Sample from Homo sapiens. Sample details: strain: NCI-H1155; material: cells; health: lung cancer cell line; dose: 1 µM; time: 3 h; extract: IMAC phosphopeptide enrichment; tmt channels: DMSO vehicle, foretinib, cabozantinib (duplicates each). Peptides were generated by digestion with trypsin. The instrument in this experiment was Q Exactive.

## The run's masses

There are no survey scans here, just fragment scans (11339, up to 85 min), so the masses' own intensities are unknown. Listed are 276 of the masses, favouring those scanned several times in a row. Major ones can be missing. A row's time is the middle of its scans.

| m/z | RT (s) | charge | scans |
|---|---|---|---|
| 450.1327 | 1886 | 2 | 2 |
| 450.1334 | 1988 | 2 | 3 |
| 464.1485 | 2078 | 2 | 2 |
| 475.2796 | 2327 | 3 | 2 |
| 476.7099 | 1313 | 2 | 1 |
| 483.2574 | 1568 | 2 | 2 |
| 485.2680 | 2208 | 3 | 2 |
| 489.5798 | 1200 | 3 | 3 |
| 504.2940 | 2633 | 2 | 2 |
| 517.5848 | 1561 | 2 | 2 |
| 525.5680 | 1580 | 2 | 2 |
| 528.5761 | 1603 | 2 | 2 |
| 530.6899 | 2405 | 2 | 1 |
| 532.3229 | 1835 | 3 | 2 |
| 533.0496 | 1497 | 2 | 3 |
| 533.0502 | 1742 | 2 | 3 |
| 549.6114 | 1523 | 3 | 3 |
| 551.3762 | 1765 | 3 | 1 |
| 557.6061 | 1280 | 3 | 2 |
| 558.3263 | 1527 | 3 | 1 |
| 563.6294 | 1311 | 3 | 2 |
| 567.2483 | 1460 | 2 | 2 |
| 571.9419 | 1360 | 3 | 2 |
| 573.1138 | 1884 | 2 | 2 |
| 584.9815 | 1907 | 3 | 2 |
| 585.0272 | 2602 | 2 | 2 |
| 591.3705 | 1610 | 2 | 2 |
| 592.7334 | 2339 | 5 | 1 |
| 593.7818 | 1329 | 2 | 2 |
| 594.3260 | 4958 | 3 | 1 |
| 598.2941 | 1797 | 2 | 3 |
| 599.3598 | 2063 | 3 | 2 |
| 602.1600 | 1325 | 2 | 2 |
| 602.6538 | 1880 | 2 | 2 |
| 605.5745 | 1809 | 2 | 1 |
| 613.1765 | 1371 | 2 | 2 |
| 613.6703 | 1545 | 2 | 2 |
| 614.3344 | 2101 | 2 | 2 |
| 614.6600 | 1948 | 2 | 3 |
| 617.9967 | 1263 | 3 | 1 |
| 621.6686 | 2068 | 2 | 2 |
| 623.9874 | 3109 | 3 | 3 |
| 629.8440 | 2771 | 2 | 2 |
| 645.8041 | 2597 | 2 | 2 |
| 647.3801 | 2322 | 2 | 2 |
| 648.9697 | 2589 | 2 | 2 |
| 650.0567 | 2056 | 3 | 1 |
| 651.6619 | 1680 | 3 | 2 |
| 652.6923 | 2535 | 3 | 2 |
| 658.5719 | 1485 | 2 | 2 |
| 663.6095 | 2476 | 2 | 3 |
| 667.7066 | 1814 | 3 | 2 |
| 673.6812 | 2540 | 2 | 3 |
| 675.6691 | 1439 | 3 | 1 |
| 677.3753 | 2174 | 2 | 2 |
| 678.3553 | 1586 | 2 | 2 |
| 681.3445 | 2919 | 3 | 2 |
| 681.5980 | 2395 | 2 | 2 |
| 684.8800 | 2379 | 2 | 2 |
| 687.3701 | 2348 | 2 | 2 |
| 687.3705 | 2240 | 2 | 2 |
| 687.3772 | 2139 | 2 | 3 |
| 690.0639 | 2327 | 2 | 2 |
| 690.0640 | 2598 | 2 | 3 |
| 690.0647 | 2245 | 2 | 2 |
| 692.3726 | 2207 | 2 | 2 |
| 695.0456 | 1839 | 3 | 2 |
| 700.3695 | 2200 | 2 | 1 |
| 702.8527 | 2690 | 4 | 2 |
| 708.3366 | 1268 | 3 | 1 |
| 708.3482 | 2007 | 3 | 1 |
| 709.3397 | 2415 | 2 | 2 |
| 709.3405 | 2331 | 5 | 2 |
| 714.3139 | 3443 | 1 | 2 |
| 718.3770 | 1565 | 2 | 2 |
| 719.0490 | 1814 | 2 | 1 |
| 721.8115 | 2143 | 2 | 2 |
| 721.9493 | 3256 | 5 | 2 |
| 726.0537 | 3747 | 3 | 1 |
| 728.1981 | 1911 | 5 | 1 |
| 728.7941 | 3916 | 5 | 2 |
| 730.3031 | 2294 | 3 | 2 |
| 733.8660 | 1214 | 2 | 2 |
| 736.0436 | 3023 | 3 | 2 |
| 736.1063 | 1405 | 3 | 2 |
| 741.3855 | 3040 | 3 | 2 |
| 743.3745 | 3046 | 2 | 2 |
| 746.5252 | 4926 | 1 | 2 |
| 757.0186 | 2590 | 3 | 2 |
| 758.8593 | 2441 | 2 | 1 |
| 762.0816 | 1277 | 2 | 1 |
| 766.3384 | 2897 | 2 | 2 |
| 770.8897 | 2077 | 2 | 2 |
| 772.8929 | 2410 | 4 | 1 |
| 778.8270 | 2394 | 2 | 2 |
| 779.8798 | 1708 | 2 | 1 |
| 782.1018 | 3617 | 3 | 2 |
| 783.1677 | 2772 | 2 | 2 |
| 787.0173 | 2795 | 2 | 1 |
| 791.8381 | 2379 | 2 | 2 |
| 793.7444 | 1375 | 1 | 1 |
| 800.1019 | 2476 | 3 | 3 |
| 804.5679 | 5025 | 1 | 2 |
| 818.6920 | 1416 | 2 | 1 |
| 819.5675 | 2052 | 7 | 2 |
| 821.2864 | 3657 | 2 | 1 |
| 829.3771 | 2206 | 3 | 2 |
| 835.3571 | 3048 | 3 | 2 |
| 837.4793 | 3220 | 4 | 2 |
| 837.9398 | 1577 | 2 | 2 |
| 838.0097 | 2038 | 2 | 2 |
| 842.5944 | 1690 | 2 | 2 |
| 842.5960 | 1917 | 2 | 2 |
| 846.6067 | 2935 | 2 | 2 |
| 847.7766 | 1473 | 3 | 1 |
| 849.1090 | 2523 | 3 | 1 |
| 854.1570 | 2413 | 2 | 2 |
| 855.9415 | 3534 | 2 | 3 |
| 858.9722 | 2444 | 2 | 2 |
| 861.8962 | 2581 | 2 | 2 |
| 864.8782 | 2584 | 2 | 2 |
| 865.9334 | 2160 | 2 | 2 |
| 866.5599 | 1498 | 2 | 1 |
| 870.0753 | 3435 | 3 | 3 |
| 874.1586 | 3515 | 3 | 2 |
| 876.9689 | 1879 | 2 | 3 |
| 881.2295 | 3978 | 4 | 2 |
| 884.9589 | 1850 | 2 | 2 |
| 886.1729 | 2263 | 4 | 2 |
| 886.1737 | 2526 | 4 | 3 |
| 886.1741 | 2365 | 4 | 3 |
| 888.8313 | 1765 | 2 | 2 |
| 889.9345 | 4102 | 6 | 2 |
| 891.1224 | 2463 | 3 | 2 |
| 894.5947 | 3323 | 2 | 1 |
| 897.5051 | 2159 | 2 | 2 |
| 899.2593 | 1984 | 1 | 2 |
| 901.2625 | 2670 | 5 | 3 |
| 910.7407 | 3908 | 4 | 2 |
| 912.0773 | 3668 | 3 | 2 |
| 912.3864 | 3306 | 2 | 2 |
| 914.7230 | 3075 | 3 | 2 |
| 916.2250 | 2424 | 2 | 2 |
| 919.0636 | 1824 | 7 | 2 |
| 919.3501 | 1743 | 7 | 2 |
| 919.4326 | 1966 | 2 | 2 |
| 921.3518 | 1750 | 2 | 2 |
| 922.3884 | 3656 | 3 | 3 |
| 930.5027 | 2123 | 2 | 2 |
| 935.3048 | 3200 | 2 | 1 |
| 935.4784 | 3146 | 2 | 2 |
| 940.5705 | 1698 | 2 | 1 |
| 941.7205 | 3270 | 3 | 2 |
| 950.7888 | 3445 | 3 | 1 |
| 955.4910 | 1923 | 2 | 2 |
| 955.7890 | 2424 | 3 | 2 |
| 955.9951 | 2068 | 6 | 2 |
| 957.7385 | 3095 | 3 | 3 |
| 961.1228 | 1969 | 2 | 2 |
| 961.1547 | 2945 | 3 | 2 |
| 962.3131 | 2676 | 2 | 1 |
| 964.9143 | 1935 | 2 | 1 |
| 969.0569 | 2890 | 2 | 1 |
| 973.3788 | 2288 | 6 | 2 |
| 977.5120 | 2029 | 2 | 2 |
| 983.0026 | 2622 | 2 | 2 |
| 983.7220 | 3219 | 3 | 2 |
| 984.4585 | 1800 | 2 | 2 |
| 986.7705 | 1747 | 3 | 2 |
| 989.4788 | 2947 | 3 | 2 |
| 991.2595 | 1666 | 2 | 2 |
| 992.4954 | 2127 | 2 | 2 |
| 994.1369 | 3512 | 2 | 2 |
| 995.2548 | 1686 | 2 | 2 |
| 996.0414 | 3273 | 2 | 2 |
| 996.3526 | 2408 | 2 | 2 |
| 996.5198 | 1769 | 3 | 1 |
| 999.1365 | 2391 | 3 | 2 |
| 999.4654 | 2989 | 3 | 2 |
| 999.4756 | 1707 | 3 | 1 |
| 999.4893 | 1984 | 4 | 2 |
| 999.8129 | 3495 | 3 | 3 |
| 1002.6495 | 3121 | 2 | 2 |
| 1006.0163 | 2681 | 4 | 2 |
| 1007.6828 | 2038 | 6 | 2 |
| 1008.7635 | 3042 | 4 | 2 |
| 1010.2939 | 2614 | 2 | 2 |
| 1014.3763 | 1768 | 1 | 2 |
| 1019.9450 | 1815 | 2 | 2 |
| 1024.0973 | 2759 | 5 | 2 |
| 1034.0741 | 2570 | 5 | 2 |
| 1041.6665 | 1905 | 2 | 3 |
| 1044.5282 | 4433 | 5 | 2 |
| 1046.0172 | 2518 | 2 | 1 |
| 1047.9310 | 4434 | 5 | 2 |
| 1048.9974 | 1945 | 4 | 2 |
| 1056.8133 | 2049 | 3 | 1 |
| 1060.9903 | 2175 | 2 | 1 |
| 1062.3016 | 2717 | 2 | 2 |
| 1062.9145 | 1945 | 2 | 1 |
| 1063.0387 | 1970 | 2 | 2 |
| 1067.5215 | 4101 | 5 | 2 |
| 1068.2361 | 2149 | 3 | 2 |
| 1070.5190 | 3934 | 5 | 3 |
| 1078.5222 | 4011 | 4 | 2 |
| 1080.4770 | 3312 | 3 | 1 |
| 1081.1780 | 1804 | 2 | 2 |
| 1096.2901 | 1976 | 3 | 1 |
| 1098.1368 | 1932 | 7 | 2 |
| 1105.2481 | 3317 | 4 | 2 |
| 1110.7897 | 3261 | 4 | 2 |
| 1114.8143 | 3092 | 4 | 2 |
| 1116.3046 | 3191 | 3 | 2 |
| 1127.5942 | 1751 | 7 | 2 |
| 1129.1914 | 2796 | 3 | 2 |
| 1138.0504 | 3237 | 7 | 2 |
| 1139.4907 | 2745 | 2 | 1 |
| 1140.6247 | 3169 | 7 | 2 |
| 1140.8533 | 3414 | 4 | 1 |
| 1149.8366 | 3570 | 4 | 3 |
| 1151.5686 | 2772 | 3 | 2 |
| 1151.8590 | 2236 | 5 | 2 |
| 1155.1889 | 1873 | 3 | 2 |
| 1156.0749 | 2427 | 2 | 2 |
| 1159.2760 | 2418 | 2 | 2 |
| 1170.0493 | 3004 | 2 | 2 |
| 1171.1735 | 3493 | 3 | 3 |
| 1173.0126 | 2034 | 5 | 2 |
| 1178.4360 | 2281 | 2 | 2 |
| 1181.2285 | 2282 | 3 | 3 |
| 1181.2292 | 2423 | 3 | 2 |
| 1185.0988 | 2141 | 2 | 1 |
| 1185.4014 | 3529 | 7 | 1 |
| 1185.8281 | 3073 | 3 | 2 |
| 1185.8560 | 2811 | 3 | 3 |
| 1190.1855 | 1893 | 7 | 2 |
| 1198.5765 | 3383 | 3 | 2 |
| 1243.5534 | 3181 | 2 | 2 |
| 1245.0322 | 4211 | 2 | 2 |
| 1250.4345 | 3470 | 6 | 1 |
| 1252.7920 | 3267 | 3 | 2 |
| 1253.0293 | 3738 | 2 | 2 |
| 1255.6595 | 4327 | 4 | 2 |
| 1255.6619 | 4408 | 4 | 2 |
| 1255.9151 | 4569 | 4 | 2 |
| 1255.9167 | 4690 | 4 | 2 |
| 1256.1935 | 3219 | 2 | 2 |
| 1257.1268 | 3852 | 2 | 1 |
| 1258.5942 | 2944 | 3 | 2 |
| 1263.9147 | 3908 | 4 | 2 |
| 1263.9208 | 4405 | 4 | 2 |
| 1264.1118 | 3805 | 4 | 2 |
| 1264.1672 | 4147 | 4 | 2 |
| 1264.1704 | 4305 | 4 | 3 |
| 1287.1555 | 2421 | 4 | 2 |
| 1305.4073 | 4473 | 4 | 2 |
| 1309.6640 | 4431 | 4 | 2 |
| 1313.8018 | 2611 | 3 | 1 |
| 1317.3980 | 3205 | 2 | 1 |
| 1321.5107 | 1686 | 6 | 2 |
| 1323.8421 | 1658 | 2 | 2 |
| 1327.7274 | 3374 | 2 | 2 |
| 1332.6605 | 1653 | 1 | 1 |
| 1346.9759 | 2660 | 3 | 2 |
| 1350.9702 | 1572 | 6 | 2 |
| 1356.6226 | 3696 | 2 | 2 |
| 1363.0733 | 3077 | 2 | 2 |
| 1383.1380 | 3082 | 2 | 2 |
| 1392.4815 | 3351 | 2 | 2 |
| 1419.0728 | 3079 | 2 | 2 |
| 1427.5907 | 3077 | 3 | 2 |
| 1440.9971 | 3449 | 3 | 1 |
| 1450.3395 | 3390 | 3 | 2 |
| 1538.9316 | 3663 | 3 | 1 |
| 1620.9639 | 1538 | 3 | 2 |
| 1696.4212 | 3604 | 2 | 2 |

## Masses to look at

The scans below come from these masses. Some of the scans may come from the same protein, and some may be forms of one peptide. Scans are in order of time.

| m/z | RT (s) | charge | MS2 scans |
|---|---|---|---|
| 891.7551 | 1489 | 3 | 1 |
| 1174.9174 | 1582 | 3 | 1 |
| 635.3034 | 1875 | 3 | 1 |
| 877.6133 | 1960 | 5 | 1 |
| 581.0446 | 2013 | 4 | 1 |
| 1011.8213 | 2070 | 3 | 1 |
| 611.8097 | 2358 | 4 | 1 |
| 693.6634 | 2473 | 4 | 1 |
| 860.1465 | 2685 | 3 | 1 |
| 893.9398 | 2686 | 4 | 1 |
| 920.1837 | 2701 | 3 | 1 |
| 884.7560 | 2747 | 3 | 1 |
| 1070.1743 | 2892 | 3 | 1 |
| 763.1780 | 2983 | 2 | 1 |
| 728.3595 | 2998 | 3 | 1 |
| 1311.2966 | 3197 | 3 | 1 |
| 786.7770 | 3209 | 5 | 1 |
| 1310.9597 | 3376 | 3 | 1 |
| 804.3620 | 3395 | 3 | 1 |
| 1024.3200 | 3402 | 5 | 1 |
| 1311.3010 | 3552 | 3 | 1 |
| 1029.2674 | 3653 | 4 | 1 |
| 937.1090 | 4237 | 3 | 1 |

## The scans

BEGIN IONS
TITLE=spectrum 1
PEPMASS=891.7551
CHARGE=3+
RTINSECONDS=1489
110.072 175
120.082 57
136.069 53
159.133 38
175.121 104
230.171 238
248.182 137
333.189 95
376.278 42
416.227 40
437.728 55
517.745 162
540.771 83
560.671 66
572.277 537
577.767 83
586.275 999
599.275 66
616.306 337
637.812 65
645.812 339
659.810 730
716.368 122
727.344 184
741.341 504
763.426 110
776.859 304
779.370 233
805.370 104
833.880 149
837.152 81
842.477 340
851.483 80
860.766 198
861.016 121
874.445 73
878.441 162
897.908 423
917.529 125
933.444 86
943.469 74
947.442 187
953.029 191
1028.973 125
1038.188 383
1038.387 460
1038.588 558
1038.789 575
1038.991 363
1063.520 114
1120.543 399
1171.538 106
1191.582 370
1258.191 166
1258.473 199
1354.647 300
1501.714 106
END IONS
Peak annotations: H immonium 110.072, F immonium 120.082, y1 175.121, whole tag 230.171, y3 333.189, b5^2 437.728, b7-18^2 577.767, y6-17 599.275, y6 616.306, y7 779.370, b5 874.445, y8 878.441, y10 1063.520, y11 1120.543, y12 1191.582, y13 1354.647, y14 1501.714
Ranking:
  [+229.1629]-TREEEC[+58.0055]HFYAGGQVYPGEASR (confidence 90%)

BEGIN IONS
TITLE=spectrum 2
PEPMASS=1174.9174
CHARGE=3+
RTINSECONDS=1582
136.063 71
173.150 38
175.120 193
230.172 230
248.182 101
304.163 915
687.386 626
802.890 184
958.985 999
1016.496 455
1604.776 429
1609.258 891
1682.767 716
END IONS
Peak annotations: y1 175.120, whole tag 230.172, y2 304.163, y9^2 687.386, b10^2 802.890, y15^2 958.985, y8 1016.496, b10 1604.776
Ranking:
  (tmt)-EEK(tmt)EEAEADDGGQGEDK(tmt)INEQIDER at M+2 (confidence 60%)
  none of these (confidence 40%)

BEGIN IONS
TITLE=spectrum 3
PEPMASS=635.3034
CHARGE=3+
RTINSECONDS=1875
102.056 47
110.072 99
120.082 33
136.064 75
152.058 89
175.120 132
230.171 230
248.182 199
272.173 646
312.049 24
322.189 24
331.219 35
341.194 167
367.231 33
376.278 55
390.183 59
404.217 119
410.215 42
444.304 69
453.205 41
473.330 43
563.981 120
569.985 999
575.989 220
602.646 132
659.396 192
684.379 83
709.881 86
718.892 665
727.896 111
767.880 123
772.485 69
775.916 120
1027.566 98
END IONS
Peak annotations: E immonium 102.056, y1 175.120, whole tag 230.171, y2 272.173, b1 331.219, y3-98 341.194, y6^2 390.183, b2 444.304, y8-98^2 453.205, precursor-98^3 602.646, b4 659.396, b11-98^2 684.379, b12-98^2 767.880, b5 772.485, b8-98 1027.566
Ranking:
  (tmt)-TITNLEGS(ph)PSRS(ph)PR (confidence 90%)
  (tmt)-TITNLEGS(ph)PS(ph)RSPR (confidence 5%)
The fragments leave the site open.

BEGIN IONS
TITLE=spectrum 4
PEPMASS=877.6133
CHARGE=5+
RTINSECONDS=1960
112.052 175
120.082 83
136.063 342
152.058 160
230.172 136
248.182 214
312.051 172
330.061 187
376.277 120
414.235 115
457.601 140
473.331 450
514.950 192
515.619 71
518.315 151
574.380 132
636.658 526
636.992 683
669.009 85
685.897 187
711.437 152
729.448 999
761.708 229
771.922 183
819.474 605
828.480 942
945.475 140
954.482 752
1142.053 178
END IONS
Peak annotations: F immonium 120.082, whole tag 230.172, y1 376.277, b5^2 414.235, b8^3 457.601, y2 473.331, b10^3 514.950, y7^2 518.315, y3 574.380, b13^3 636.658, b13^3+i 636.992, b14^3 669.009, b8^2 685.897, y4 711.437, b16^3 761.708, b10^2 771.922, b13-18^2 945.475, b13^2 954.482, b16^2 1142.053
Ranking:
  (tmt)-TRQPDAK(tmt)DGDSYDPYDFS(ph)DTEEEM(ox)PQVHTPK(tmt) at M+2 (confidence 60%)
  (tmt)-TRQPDAK(tmt)DGDSYDPYDFSDT(ph)EEEM(ox)PQVHTPK(tmt) at M+2 (confidence 25%)
  none of these (confidence 15%)
The fragments leave the site open.

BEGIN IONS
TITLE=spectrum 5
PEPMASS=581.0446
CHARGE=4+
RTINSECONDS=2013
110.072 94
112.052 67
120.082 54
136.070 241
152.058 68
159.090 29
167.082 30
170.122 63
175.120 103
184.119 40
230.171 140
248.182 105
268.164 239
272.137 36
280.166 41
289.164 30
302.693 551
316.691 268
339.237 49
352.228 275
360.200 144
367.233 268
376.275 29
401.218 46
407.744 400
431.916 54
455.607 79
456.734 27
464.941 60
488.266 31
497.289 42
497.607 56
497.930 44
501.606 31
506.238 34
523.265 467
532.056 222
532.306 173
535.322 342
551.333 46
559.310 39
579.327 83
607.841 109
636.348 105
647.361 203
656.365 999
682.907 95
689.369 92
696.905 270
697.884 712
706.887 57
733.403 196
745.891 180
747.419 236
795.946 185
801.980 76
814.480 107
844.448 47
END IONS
Peak annotations: H immonium 110.072, y1 175.120, b1^2 184.119, whole tag 230.171, b3-98^2 268.164, y2-17 272.137, y2 289.164, b4-98^2 316.691, a1 339.237, y3 360.200, b1 367.233, b6-98^2 456.734, y4-17 506.238, y4 523.265, b3-98 535.322, y9^2 559.310, internal PPREV 579.327, y10^2 607.841, y5 636.348, y11-18^2 647.361, y11^2 656.365, y12-98^2 697.884, y6 733.403, b11-98^2 745.891, y13-98^2 747.419, y14-98^2 795.946
Ranking:
  (tmt)-HVS(ph)PVT(ph)PPREVPIYANR (confidence 99%)

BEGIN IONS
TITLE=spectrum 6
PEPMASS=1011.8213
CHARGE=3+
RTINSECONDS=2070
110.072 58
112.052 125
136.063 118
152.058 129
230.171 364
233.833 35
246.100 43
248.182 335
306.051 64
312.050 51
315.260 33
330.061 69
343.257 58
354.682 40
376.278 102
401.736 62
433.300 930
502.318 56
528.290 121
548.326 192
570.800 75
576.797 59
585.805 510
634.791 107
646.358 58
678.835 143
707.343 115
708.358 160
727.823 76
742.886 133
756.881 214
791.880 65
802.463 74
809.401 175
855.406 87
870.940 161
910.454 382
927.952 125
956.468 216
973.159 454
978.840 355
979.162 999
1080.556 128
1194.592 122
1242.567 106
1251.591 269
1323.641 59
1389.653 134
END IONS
Peak annotations: whole tag 230.171, a1 315.260, b1 343.257, y4^2 354.682, y1 376.278, b5^2 401.736, y2 433.300, b8-98^2 528.290, b9-98^2 585.805, b9^2 634.791, b4 646.358, b11-98^2 678.835, b12-98^2 707.343, y4 708.358, b11^2 727.823, b13-98^2 756.881, b5 802.463, y5 809.401, b14^2 855.406, b15-98^2 870.940, y6 910.454, b16-98^2 927.952, b17-98^2 956.468, precursor-98^3 978.840, y8 1080.556, y9 1194.592, b22-98^2 1251.591, y10 1323.641
Ranking:
  [+229.1629]-LSSERPSS[+79.9663]DGEGVVENGITTC[+58.0055]NGK[+229.1629] at M+1 (confidence 55%)
  [+229.1629]-LSSERPS[+79.9663]SDGEGVVENGITTC[+58.0055]NGK[+229.1629] at M+1 (confidence 35%)
The fragments leave the site open.

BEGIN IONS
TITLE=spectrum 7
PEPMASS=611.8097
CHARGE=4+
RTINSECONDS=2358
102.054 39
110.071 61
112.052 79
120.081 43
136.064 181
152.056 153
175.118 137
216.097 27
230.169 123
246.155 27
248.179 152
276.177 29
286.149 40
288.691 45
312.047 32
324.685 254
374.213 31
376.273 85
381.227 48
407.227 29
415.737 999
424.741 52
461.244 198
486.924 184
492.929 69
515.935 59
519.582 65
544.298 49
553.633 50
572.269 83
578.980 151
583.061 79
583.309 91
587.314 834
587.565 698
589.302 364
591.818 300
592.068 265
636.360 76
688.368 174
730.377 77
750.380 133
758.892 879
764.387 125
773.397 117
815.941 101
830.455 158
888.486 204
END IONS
Peak annotations: F immonium 120.081, y1 175.118, internal QS 216.097, whole tag 230.169, y2 246.155, y5-18^2 286.149, b3^2 324.685, y3 374.213, b4^2 381.227, b5-98^2 415.737, y4 461.244, b10^3 519.582, precursor-98^4 587.314, precursor-98^4+i 587.565, y5 589.302, y6 688.368, y13-17^2 750.380, y13^2 758.892, b11-98^2 773.397, y8 888.486
Ranking:
  (tmt)-FRDLS(ph)PPRYDSLVQSQAR (confidence 99%)

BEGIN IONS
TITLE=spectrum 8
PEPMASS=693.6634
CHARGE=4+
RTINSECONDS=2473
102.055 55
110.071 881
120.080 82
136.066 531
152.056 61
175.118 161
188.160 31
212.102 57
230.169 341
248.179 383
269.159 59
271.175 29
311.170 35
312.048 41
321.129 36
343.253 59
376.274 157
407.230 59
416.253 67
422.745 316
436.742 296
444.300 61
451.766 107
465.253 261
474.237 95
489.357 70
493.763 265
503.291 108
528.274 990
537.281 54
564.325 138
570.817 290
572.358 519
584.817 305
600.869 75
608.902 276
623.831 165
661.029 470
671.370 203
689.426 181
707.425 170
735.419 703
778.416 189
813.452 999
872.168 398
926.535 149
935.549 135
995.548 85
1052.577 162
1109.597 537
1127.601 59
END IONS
Peak annotations: E immonium 102.055, whole tag 230.169, y1 376.274, b3^2 416.253, b4^2 451.766, b2 474.237, y2 489.357, b6^2 564.325, y7^2 608.902, b8^2 671.370, y4 689.426, b10^2 778.416, y13-18^2 926.535, y13^2 935.549
Ranking:
  (tmt)-EDK(tmt)APQVDVDK(tmt)AVAELK(tmt) (confidence 90%)

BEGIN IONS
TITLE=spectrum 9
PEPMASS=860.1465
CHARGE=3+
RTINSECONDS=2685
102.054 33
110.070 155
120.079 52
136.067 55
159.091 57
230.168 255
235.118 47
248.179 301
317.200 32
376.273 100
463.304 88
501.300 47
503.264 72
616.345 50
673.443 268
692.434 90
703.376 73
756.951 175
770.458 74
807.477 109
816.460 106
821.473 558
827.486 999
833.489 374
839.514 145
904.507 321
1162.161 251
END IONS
Peak annotations: E immonium 102.054, whole tag 230.168, b1 317.200, y1 376.273, y2 463.304, b3 503.264, b4 616.345, y4 673.443, b9^2 692.434, b5 703.376, b10^2 756.951, b6 816.460, b11^2 821.473, precursor-98^3 827.486, y6-98 839.514, b13-98^2 904.507
Ranking:
  (tmt)-SGEISLPIK(tmt)EEPS(ph)PISK(tmt) (confidence 99%)

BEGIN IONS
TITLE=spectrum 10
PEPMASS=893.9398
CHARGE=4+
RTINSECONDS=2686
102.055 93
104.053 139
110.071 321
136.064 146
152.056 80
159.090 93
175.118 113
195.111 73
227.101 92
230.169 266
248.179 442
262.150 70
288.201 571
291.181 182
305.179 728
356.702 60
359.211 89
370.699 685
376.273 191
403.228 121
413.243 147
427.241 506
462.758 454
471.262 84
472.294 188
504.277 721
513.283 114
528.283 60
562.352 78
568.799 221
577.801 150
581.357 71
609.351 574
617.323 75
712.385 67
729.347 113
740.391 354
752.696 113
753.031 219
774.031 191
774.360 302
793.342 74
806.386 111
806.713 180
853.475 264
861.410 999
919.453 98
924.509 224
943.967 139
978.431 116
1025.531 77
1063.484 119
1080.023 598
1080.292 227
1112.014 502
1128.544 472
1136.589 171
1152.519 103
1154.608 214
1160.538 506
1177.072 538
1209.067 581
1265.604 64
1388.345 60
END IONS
Peak annotations: E immonium 102.055, M immonium 104.053, H immonium 110.071, W immonium 159.090, y1 175.118, internal PP 195.111, internal EP 227.101, whole tag 230.169, y2 288.201, b3^2 305.179, b1 359.211, b4^2 370.699, y3 403.228, b5^2 427.241, b6^2 462.758, b2 472.294, b7-18^2 504.277, b7^2 513.283, b8-18^2 568.799, b8^2 577.801, a3 581.357, b3 609.351, b9-18^2 617.323, y6-64 729.347, b4 740.391, y17^3 774.360, y6 793.342, y18^3 806.713, b5 853.475, b6 924.509, b8-18 1136.589, y17-17^2 1152.519, b8 1154.608
Ranking:
  [+229.1629]-ELHMLATEPPPGITC[+58.0055]WQDK[+229.1629]DQM[+15.9949]DDLR at M+1 (confidence 85%)
  none of these (confidence 15%)

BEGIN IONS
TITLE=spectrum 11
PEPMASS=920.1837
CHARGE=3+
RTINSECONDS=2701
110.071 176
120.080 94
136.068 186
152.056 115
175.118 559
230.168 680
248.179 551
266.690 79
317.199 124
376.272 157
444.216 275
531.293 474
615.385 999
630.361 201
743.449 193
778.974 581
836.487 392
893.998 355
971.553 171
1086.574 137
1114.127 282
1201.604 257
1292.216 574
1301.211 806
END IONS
Peak annotations: y1 175.118, whole tag 230.168, b1 317.199, y4 444.216, b3 531.293, y7^2 615.385, b4 630.361, b5 743.449, y10^2 778.974, y11^2 836.487, y12^2 893.998, b7 971.553, b8 1086.574, y16^2 1114.127, b9 1201.604, b18^2 1292.216
Ranking:
  (tmt)-SVDVILDDDLVDK(tmt)AK(tmt)PGDR at M+1 (confidence 99%)

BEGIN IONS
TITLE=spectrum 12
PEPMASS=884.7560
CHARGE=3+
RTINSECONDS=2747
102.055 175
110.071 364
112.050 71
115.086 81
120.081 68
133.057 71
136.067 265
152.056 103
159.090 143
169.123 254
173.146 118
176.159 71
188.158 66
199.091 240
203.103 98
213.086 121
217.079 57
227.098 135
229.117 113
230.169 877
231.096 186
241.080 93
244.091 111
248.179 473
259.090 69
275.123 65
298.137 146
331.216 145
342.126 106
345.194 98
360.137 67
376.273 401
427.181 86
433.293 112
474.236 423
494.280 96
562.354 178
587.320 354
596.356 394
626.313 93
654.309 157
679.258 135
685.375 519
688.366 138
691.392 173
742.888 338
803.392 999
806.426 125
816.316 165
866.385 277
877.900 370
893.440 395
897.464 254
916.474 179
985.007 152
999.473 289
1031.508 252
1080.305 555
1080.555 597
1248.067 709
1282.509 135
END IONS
Peak annotations: W immonium 159.090, whole tag 230.169, b1 331.216, y1 376.273, y2 433.293, b2 494.280, y3 596.356, y7^2 685.375, y8^2 742.888, y10^2 893.440, y5 897.464, y12^2 999.473
Ranking:
  [+229.1629]-TYC[+58.0055]PDWDDK[+229.1629]DWDYGK[+229.1629] (confidence 90%)

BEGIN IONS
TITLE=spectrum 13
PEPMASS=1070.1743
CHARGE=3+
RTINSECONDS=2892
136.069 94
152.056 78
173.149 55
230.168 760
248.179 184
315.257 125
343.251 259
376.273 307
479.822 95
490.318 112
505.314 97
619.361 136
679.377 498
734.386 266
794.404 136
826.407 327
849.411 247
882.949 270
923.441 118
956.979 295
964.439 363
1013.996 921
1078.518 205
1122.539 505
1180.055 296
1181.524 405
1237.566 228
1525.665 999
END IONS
Peak annotations: whole tag 230.168, a1 315.257, b1 343.251, y1 376.273, b2 490.318, y2 505.314, b3 619.361, y4 679.377, b4 734.386, y5 794.404, b10^2 826.407, b5 849.411, b11^2 882.949, y6 923.441, b6 964.439, b13^2 1013.996, b14^2 1078.518, y15^2 1122.539, y16^2 1180.055, y8 1181.524, y17^2 1237.566
Ranking:
  (tmt)-LFEDDDSNEK(tmt)LFDEEEDSSEK(tmt) at M+1 (confidence 99%)

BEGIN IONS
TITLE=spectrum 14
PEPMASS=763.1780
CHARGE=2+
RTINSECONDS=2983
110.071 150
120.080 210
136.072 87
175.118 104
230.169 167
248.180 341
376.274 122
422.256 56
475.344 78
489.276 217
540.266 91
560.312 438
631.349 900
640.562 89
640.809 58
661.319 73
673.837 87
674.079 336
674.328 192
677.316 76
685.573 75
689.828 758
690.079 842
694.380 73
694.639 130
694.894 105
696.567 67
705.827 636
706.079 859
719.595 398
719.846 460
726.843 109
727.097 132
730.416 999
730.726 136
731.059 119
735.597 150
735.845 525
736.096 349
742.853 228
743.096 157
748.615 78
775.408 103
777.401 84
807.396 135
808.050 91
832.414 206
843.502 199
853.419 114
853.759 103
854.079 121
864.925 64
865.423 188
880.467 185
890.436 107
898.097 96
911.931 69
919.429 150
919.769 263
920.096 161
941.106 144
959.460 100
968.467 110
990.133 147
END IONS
Peak annotations: nothing assigned
Ranking: unassigned

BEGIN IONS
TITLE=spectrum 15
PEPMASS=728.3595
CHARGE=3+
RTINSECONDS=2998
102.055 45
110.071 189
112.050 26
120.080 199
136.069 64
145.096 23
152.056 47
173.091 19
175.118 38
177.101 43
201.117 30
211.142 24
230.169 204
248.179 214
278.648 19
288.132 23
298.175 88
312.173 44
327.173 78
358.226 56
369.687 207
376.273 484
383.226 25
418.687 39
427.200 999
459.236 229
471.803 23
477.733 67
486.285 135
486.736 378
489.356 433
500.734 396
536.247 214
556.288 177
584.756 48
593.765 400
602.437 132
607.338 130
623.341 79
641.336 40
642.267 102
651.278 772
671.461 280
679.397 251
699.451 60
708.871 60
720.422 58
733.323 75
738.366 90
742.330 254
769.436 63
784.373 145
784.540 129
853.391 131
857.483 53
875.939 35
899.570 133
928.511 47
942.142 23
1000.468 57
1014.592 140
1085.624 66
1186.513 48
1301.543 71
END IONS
Peak annotations: H immonium 110.071, F immonium 120.080, whole tag 230.169, b3^2 312.173, b1 358.226, b4^2 369.687, y1 376.273, b5-17^2 418.687, b5^2 427.200, b2 486.285, y2 489.356, b6^2 500.734, b7^2 536.247, b8-18^2 584.756, b8^2 593.765, y3 602.437, b3 623.341, b9-18^2 642.267, b9^2 651.278, y4-98 671.461, b4 738.366, b11-98^2 742.330, y4 769.436, y5-98 784.540, b5 853.391, y6-98 899.570, b6 1000.468, y7-98 1014.592, y8-98 1085.624, b8 1186.513, b9 1301.543
Ranking:
  (tmt)-QQHDDFADDIS(ph)LLK(tmt) (confidence 99%)

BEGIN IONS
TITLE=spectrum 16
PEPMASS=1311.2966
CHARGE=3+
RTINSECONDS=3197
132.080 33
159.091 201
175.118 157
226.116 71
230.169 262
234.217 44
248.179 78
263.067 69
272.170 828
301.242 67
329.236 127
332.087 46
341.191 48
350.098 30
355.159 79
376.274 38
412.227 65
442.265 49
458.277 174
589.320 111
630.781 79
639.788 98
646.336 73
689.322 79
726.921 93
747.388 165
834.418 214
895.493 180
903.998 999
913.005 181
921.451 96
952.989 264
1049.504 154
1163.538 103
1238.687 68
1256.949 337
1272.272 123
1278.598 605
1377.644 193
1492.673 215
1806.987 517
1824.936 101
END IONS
Peak annotations: W immonium 159.091, y1 175.118, internal PQ 226.116, whole tag 230.169, internal DM(ox) 263.067, y2 272.170, a1 301.242, b1 329.236, internal DM(ox)S-18 332.087, y3-98 341.191, internal DM(ox)S 350.098, internal PQE 355.159, y4-98 412.227, y6-98^2 442.265, b2 458.277, b3 589.320, b4 646.336, y11-98^2 726.921, b5 747.388, b6 834.418, y14-98^2 903.998, b7 921.451, y14^2 952.989, b8 1049.504, b9 1163.538, b11 1377.644, b12 1492.673, y14-98 1806.987
Ranking:
  (tmt)-VEMGTSSQNDVDM(ox)SWIPQETLNQINK(tmt)AS(ph)PR at M+2 (confidence 99%)

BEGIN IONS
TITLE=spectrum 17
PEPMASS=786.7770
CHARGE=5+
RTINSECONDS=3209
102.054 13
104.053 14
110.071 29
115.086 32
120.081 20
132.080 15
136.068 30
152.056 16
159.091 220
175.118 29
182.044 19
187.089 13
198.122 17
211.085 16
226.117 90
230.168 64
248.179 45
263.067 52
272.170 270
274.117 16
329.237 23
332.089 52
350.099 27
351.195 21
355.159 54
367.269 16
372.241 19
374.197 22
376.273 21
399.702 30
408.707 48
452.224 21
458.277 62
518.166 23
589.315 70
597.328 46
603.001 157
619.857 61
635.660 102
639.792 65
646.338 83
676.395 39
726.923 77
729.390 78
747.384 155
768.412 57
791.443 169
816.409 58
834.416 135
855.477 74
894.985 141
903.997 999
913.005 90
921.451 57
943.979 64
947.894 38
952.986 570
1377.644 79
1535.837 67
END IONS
Peak annotations: E immonium 102.054, M immonium 104.053, W immonium 159.091, y1 175.118, internal PQ-28 198.122, internal PQ 226.117, whole tag 230.168, internal DM(ox) 263.067, y2 272.170, internal SW 274.117, b1 329.237, internal DM(ox)S-18 332.089, internal DM(ox)S 350.099, internal PQE 355.159, b2 458.277, b3 589.315, y9-98^2 619.857, y14^3 635.660, b4 646.338, y10-98^2 676.395, y11-98^2 726.923, b5 747.384, y12-98^2 791.443, b6-18 816.409, b6 834.416, y13-98^2 855.477, y14-98^2 903.997, b7 921.451, y14-18^2 943.979, y14^2 952.986, b11 1377.644
Ranking:
  (tmt)-VEMGTSSQNDVDM(ox)SWIPQETLNQINK(tmt)AS(ph)PR (confidence 99%)

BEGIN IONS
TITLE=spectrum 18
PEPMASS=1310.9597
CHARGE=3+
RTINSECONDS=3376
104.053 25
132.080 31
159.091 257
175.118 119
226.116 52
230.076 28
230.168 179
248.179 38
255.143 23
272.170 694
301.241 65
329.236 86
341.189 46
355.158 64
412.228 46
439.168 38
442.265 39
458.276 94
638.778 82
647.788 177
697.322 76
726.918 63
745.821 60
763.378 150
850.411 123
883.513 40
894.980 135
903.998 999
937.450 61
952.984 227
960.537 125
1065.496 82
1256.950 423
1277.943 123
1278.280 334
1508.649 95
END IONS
Peak annotations: M immonium 104.053, W immonium 159.091, y1 175.118, internal PQ 226.116, internal ND 230.076, whole tag 230.168, y2-17 255.143, y2 272.170, a1 301.241, b1 329.236, y3-98 341.189, internal PQE 355.158, y4-98 412.228, y3 439.168, y6-98^2 442.265, b2 458.276, y11-98^2 726.918, b5 763.378, b6 850.411, y6-98 883.513, y14-98^2 903.998, b7 937.450, y14^2 952.984, y15-98^2 960.537, b8 1065.496, precursor-98^3 1277.943, precursor-98^3+i 1278.280, b12 1508.649
Ranking:
  (tmt)-VEM(ox)GTSSQNDVDMSWIPQETLNQINK(tmt)AS(ph)PR at M+1 (confidence 99%)

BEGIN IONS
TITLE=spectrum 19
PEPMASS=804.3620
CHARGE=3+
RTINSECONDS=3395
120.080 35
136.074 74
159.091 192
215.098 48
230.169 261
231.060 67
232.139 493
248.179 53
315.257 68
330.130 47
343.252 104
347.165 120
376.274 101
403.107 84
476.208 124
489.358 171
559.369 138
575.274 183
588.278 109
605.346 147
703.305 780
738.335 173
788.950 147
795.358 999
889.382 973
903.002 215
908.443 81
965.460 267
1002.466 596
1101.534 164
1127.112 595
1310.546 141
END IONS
Peak annotations: Y immonium 136.074, W immonium 159.091, whole tag 230.169, internal DD 231.060, y2 232.139, internal VDD 330.130, y3 347.165, internal DDDG 403.107, y4 476.208, y5 575.274, b3 588.278, b4 703.305, y6 738.335, y7 795.358, b5 889.382, y8 908.443, y9 965.460, b6 1002.466, b7 1101.534, y12 1310.546
Ranking:
  (tmt)-QDDDWIVDDDGIGYVEDGR (confidence 99%)

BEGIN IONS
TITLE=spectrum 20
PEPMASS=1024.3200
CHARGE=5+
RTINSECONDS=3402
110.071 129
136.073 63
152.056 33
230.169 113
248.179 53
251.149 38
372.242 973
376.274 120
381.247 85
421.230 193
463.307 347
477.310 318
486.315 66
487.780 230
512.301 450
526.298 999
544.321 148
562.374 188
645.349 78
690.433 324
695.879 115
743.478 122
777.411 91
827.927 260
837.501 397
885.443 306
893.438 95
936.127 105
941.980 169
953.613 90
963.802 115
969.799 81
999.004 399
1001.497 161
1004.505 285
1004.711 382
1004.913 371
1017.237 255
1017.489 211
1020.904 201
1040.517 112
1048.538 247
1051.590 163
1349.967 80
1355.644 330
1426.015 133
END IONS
Peak annotations: H immonium 110.071, Y immonium 136.073, whole tag 230.169, internal LH 251.149, b3-98^2 372.242, y1 376.274, b3^2 421.230, y2 463.307, b5-98^2 477.310, y6^2 487.780, b5^2 526.298, y7^2 544.321, y3 562.374, y9^2 645.349, y4 690.433, y10^2 695.879, b3-98 743.478, y11^2 777.411, y12^2 827.927, y5 837.501, y13^2 885.443, b17^3 893.438, b18^3 936.127, y14^2 941.980, b5-98 953.613, b19^3 969.799, y15^2 999.004, b21^3 1040.517, y16^2 1048.538, b5 1051.590, y31^3 1355.644
Ranking:
  (tmt)-SK(tmt)S(ph)PLPPEEEAK(tmt)DEEEDQTLVNLDTYTSDLHFQVSK(tmt) at M+2 (confidence 90%)
  (tmt)-S(ph)K(tmt)SPLPPEEEAK(tmt)DEEEDQTLVNLDTYTSDLHFQVSK(tmt) at M+2 (confidence 5%)
The fragments leave the site open.

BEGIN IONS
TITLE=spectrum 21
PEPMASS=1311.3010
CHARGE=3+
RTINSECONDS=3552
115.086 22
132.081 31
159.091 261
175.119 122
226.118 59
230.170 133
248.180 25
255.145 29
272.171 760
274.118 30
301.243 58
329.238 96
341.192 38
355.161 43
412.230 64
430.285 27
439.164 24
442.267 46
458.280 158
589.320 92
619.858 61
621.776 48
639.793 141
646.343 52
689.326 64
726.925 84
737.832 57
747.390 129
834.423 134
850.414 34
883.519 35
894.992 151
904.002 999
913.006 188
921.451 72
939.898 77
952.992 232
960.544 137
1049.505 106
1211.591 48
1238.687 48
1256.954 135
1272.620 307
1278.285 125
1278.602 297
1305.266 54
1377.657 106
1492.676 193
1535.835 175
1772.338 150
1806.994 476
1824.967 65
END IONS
Peak annotations: W immonium 159.091, y1 175.119, internal PQ 226.118, whole tag 230.170, y2-17 255.145, y2 272.171, internal SW 274.118, a1 301.243, b1 329.238, y3-98 341.192, internal PQE 355.161, y4-98 412.230, a2 430.285, y6-98^2 442.267, b2 458.280, b3 589.320, y9-98^2 619.858, b4 646.343, y11-98^2 726.925, b5 747.390, b6 834.423, y14-98^2 904.002, b7 921.451, y14^2 952.992, y15-98^2 960.544, b8 1049.505, b11 1377.657, b12 1492.676, y14-98 1806.994
Ranking:
  (tmt)-VEMGTSSQNDVDM(ox)SWIPQETLNQINK(tmt)AS(ph)PR at M+2 (confidence 98%)

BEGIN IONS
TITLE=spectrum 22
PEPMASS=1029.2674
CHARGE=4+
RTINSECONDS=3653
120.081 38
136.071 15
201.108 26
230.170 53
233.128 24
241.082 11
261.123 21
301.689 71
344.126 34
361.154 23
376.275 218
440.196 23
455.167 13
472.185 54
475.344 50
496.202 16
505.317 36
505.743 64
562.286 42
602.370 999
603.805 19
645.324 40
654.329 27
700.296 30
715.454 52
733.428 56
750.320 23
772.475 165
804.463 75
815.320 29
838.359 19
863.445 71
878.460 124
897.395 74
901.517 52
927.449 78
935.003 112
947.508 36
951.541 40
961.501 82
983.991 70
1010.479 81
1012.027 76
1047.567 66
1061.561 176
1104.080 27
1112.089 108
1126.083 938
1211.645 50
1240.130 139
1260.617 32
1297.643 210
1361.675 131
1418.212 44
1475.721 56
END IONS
Peak annotations: F immonium 120.081, whole tag 230.170, y3^2 301.689, y1 376.275, y2 505.317, y3 602.370, y4 715.454, y5 772.475, y6 901.517, y9 1260.617
Ranking:
  [+229.1629]-C[+58.0055]SEGSFLLTTFPRPVTVEPM[+15.9949]DQLDDEEGLPEK[+229.1629] at M+2 (confidence 55%)
  none of these (confidence 45%)

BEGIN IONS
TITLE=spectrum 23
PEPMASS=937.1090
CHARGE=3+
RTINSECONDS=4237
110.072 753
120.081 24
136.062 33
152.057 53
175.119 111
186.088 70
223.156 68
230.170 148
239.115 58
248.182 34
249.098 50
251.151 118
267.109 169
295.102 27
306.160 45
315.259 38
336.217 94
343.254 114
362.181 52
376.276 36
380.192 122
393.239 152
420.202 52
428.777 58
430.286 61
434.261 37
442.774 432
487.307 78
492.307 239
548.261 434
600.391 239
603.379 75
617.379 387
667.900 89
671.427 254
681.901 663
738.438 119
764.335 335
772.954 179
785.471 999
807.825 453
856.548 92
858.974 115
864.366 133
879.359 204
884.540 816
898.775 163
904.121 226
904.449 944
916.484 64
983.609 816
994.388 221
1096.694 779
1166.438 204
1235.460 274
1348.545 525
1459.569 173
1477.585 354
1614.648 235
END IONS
Peak annotations: H immonium 110.072, y1 175.119, internal AN 186.088, internal LH-28 223.156, whole tag 230.170, internal HE-28 239.115, internal HE-18 249.098, internal LH 251.151, internal HE 267.109, y2 306.160, a1 315.259, b1 343.254, internal LHE-18 362.181, internal LHE 380.192, y3 420.202, b2 430.286, b3 487.307, y4 548.261, b4 600.391, b10^2 617.379, b5 671.427, b11^2 681.901, b12^2 738.438, y6 764.335, b13-98^2 772.954, b6 785.471, y14-98^2 807.825, a7 856.548, b15-98^2 858.974, y15-98^2 864.366, y7 879.359, b7 884.540, precursor-98^3 904.121, precursor-98^3+i 904.449, b16-98^2 916.484, b8 983.609, y8 994.388, b9 1096.694, y10 1166.438, y11-98 1235.460, y12-98 1348.545, y13-98 1477.585, y14-98 1614.648
Ranking:
  (tmt)-LSGLANVVLHELS(ph)GDDDTDQNMR at M+1 (confidence 99%)

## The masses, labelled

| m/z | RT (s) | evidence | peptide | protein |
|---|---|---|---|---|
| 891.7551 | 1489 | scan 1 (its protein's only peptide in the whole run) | [+229.1629]-TREEEC[+58.0055]HFYAGGQVYPGEASR | PRDX4 (rests on one peptide) |
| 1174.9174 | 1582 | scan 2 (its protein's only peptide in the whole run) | (tmt)-EEK(tmt)EEAEADDGGQGEDK(tmt)INEQIDER at M+2 (uncertain) | MDN1, if the peptide is right (rests on one peptide) |
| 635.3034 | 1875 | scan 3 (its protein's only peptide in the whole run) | (tmt)-TITNLEGS(ph)PSRS(ph)PR (site uncertain) | ERC2 (rests on one peptide) |
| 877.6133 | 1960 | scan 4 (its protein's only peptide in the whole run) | (tmt)-TRQPDAK(tmt)DGDSYDPYDFS(ph)DTEEEM(ox)PQVHTPK(tmt) at M+2 (site uncertain) | MCM3 (rests on one peptide) |
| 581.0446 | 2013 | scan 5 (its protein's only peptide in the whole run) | (tmt)-HVS(ph)PVT(ph)PPREVPIYANR | ADAM9 (rests on one peptide) |
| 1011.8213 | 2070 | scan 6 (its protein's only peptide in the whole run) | [+229.1629]-LSSERPSS[+79.9663]DGEGVVENGITTC[+58.0055]NGK[+229.1629] at M+1 (site uncertain) | AFAP1 (rests on one peptide) |
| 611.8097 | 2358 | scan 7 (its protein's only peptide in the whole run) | (tmt)-FRDLS(ph)PPRYDSLVQSQAR | CDK5RAP2 (rests on one peptide) |
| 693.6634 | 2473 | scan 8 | (tmt)-EDK(tmt)APQVDVDK(tmt)AVAELK(tmt) | GARS1 |
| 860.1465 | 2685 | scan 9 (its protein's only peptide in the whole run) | (tmt)-SGEISLPIK(tmt)EEPS(ph)PISK(tmt) | MRTFB (rests on one peptide) |
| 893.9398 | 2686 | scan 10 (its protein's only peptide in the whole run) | [+229.1629]-ELHMLATEPPPGITC[+58.0055]WQDK[+229.1629]DQM[+15.9949]DDLR at M+1 | UBE2T (rests on one peptide) |
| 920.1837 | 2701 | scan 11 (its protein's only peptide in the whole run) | (tmt)-SVDVILDDDLVDK(tmt)AK(tmt)PGDR at M+1 | MCM3 (rests on one peptide) |
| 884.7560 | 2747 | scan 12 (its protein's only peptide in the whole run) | [+229.1629]-TYC[+58.0055]PDWDDK[+229.1629]DWDYGK[+229.1629] | CLK1 (rests on one peptide) |
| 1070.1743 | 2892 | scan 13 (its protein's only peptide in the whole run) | (tmt)-LFEDDDSNEK(tmt)LFDEEEDSSEK(tmt) at M+1 | HTATSF1 (rests on one peptide) |
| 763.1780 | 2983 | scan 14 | unassigned | - |
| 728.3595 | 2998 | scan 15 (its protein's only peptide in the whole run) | (tmt)-QQHDDFADDIS(ph)LLK(tmt) | BACE1 (rests on one peptide) |
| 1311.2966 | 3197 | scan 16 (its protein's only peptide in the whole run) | (tmt)-VEMGTSSQNDVDM(ox)SWIPQETLNQINK(tmt)AS(ph)PR at M+2 | SSR1 (rests on one peptide) |
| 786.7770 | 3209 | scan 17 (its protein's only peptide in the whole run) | (tmt)-VEMGTSSQNDVDM(ox)SWIPQETLNQINK(tmt)AS(ph)PR | SSR1 (rests on one peptide) |
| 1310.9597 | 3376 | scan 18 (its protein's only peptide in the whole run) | (tmt)-VEM(ox)GTSSQNDVDMSWIPQETLNQINK(tmt)AS(ph)PR at M+1 | SSR1 (rests on one peptide) |
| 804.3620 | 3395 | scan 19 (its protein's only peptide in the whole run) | (tmt)-QDDDWIVDDDGIGYVEDGR | POLA1 (rests on one peptide) |
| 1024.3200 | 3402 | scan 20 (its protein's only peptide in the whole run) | (tmt)-SK(tmt)S(ph)PLPPEEEAK(tmt)DEEEDQTLVNLDTYTSDLHFQVSK(tmt) at M+2 (site uncertain) | HNRNPUL2 (rests on one peptide) |
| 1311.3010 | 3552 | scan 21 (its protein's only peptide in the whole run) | (tmt)-VEMGTSSQNDVDM(ox)SWIPQETLNQINK(tmt)AS(ph)PR at M+2 | SSR1 (rests on one peptide) |
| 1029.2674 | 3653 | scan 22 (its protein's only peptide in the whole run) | [+229.1629]-C[+58.0055]SEGSFLLTTFPRPVTVEPM[+15.9949]DQLDDEEGLPEK[+229.1629] at M+2 (uncertain) | NONO, if the peptide is right (rests on one peptide) |
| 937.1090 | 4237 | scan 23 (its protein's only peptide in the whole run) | (tmt)-LSGLANVVLHELS(ph)GDDDTDQNMR at M+1 | GOLGB1 (rests on one peptide) |

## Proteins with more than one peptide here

- Scans 4 and 11: 2 peptides of DNA replication licensing factor MCM3 (MCM3, P25205). These scans cover residues 216-234 and 694-724 of its 808 residues.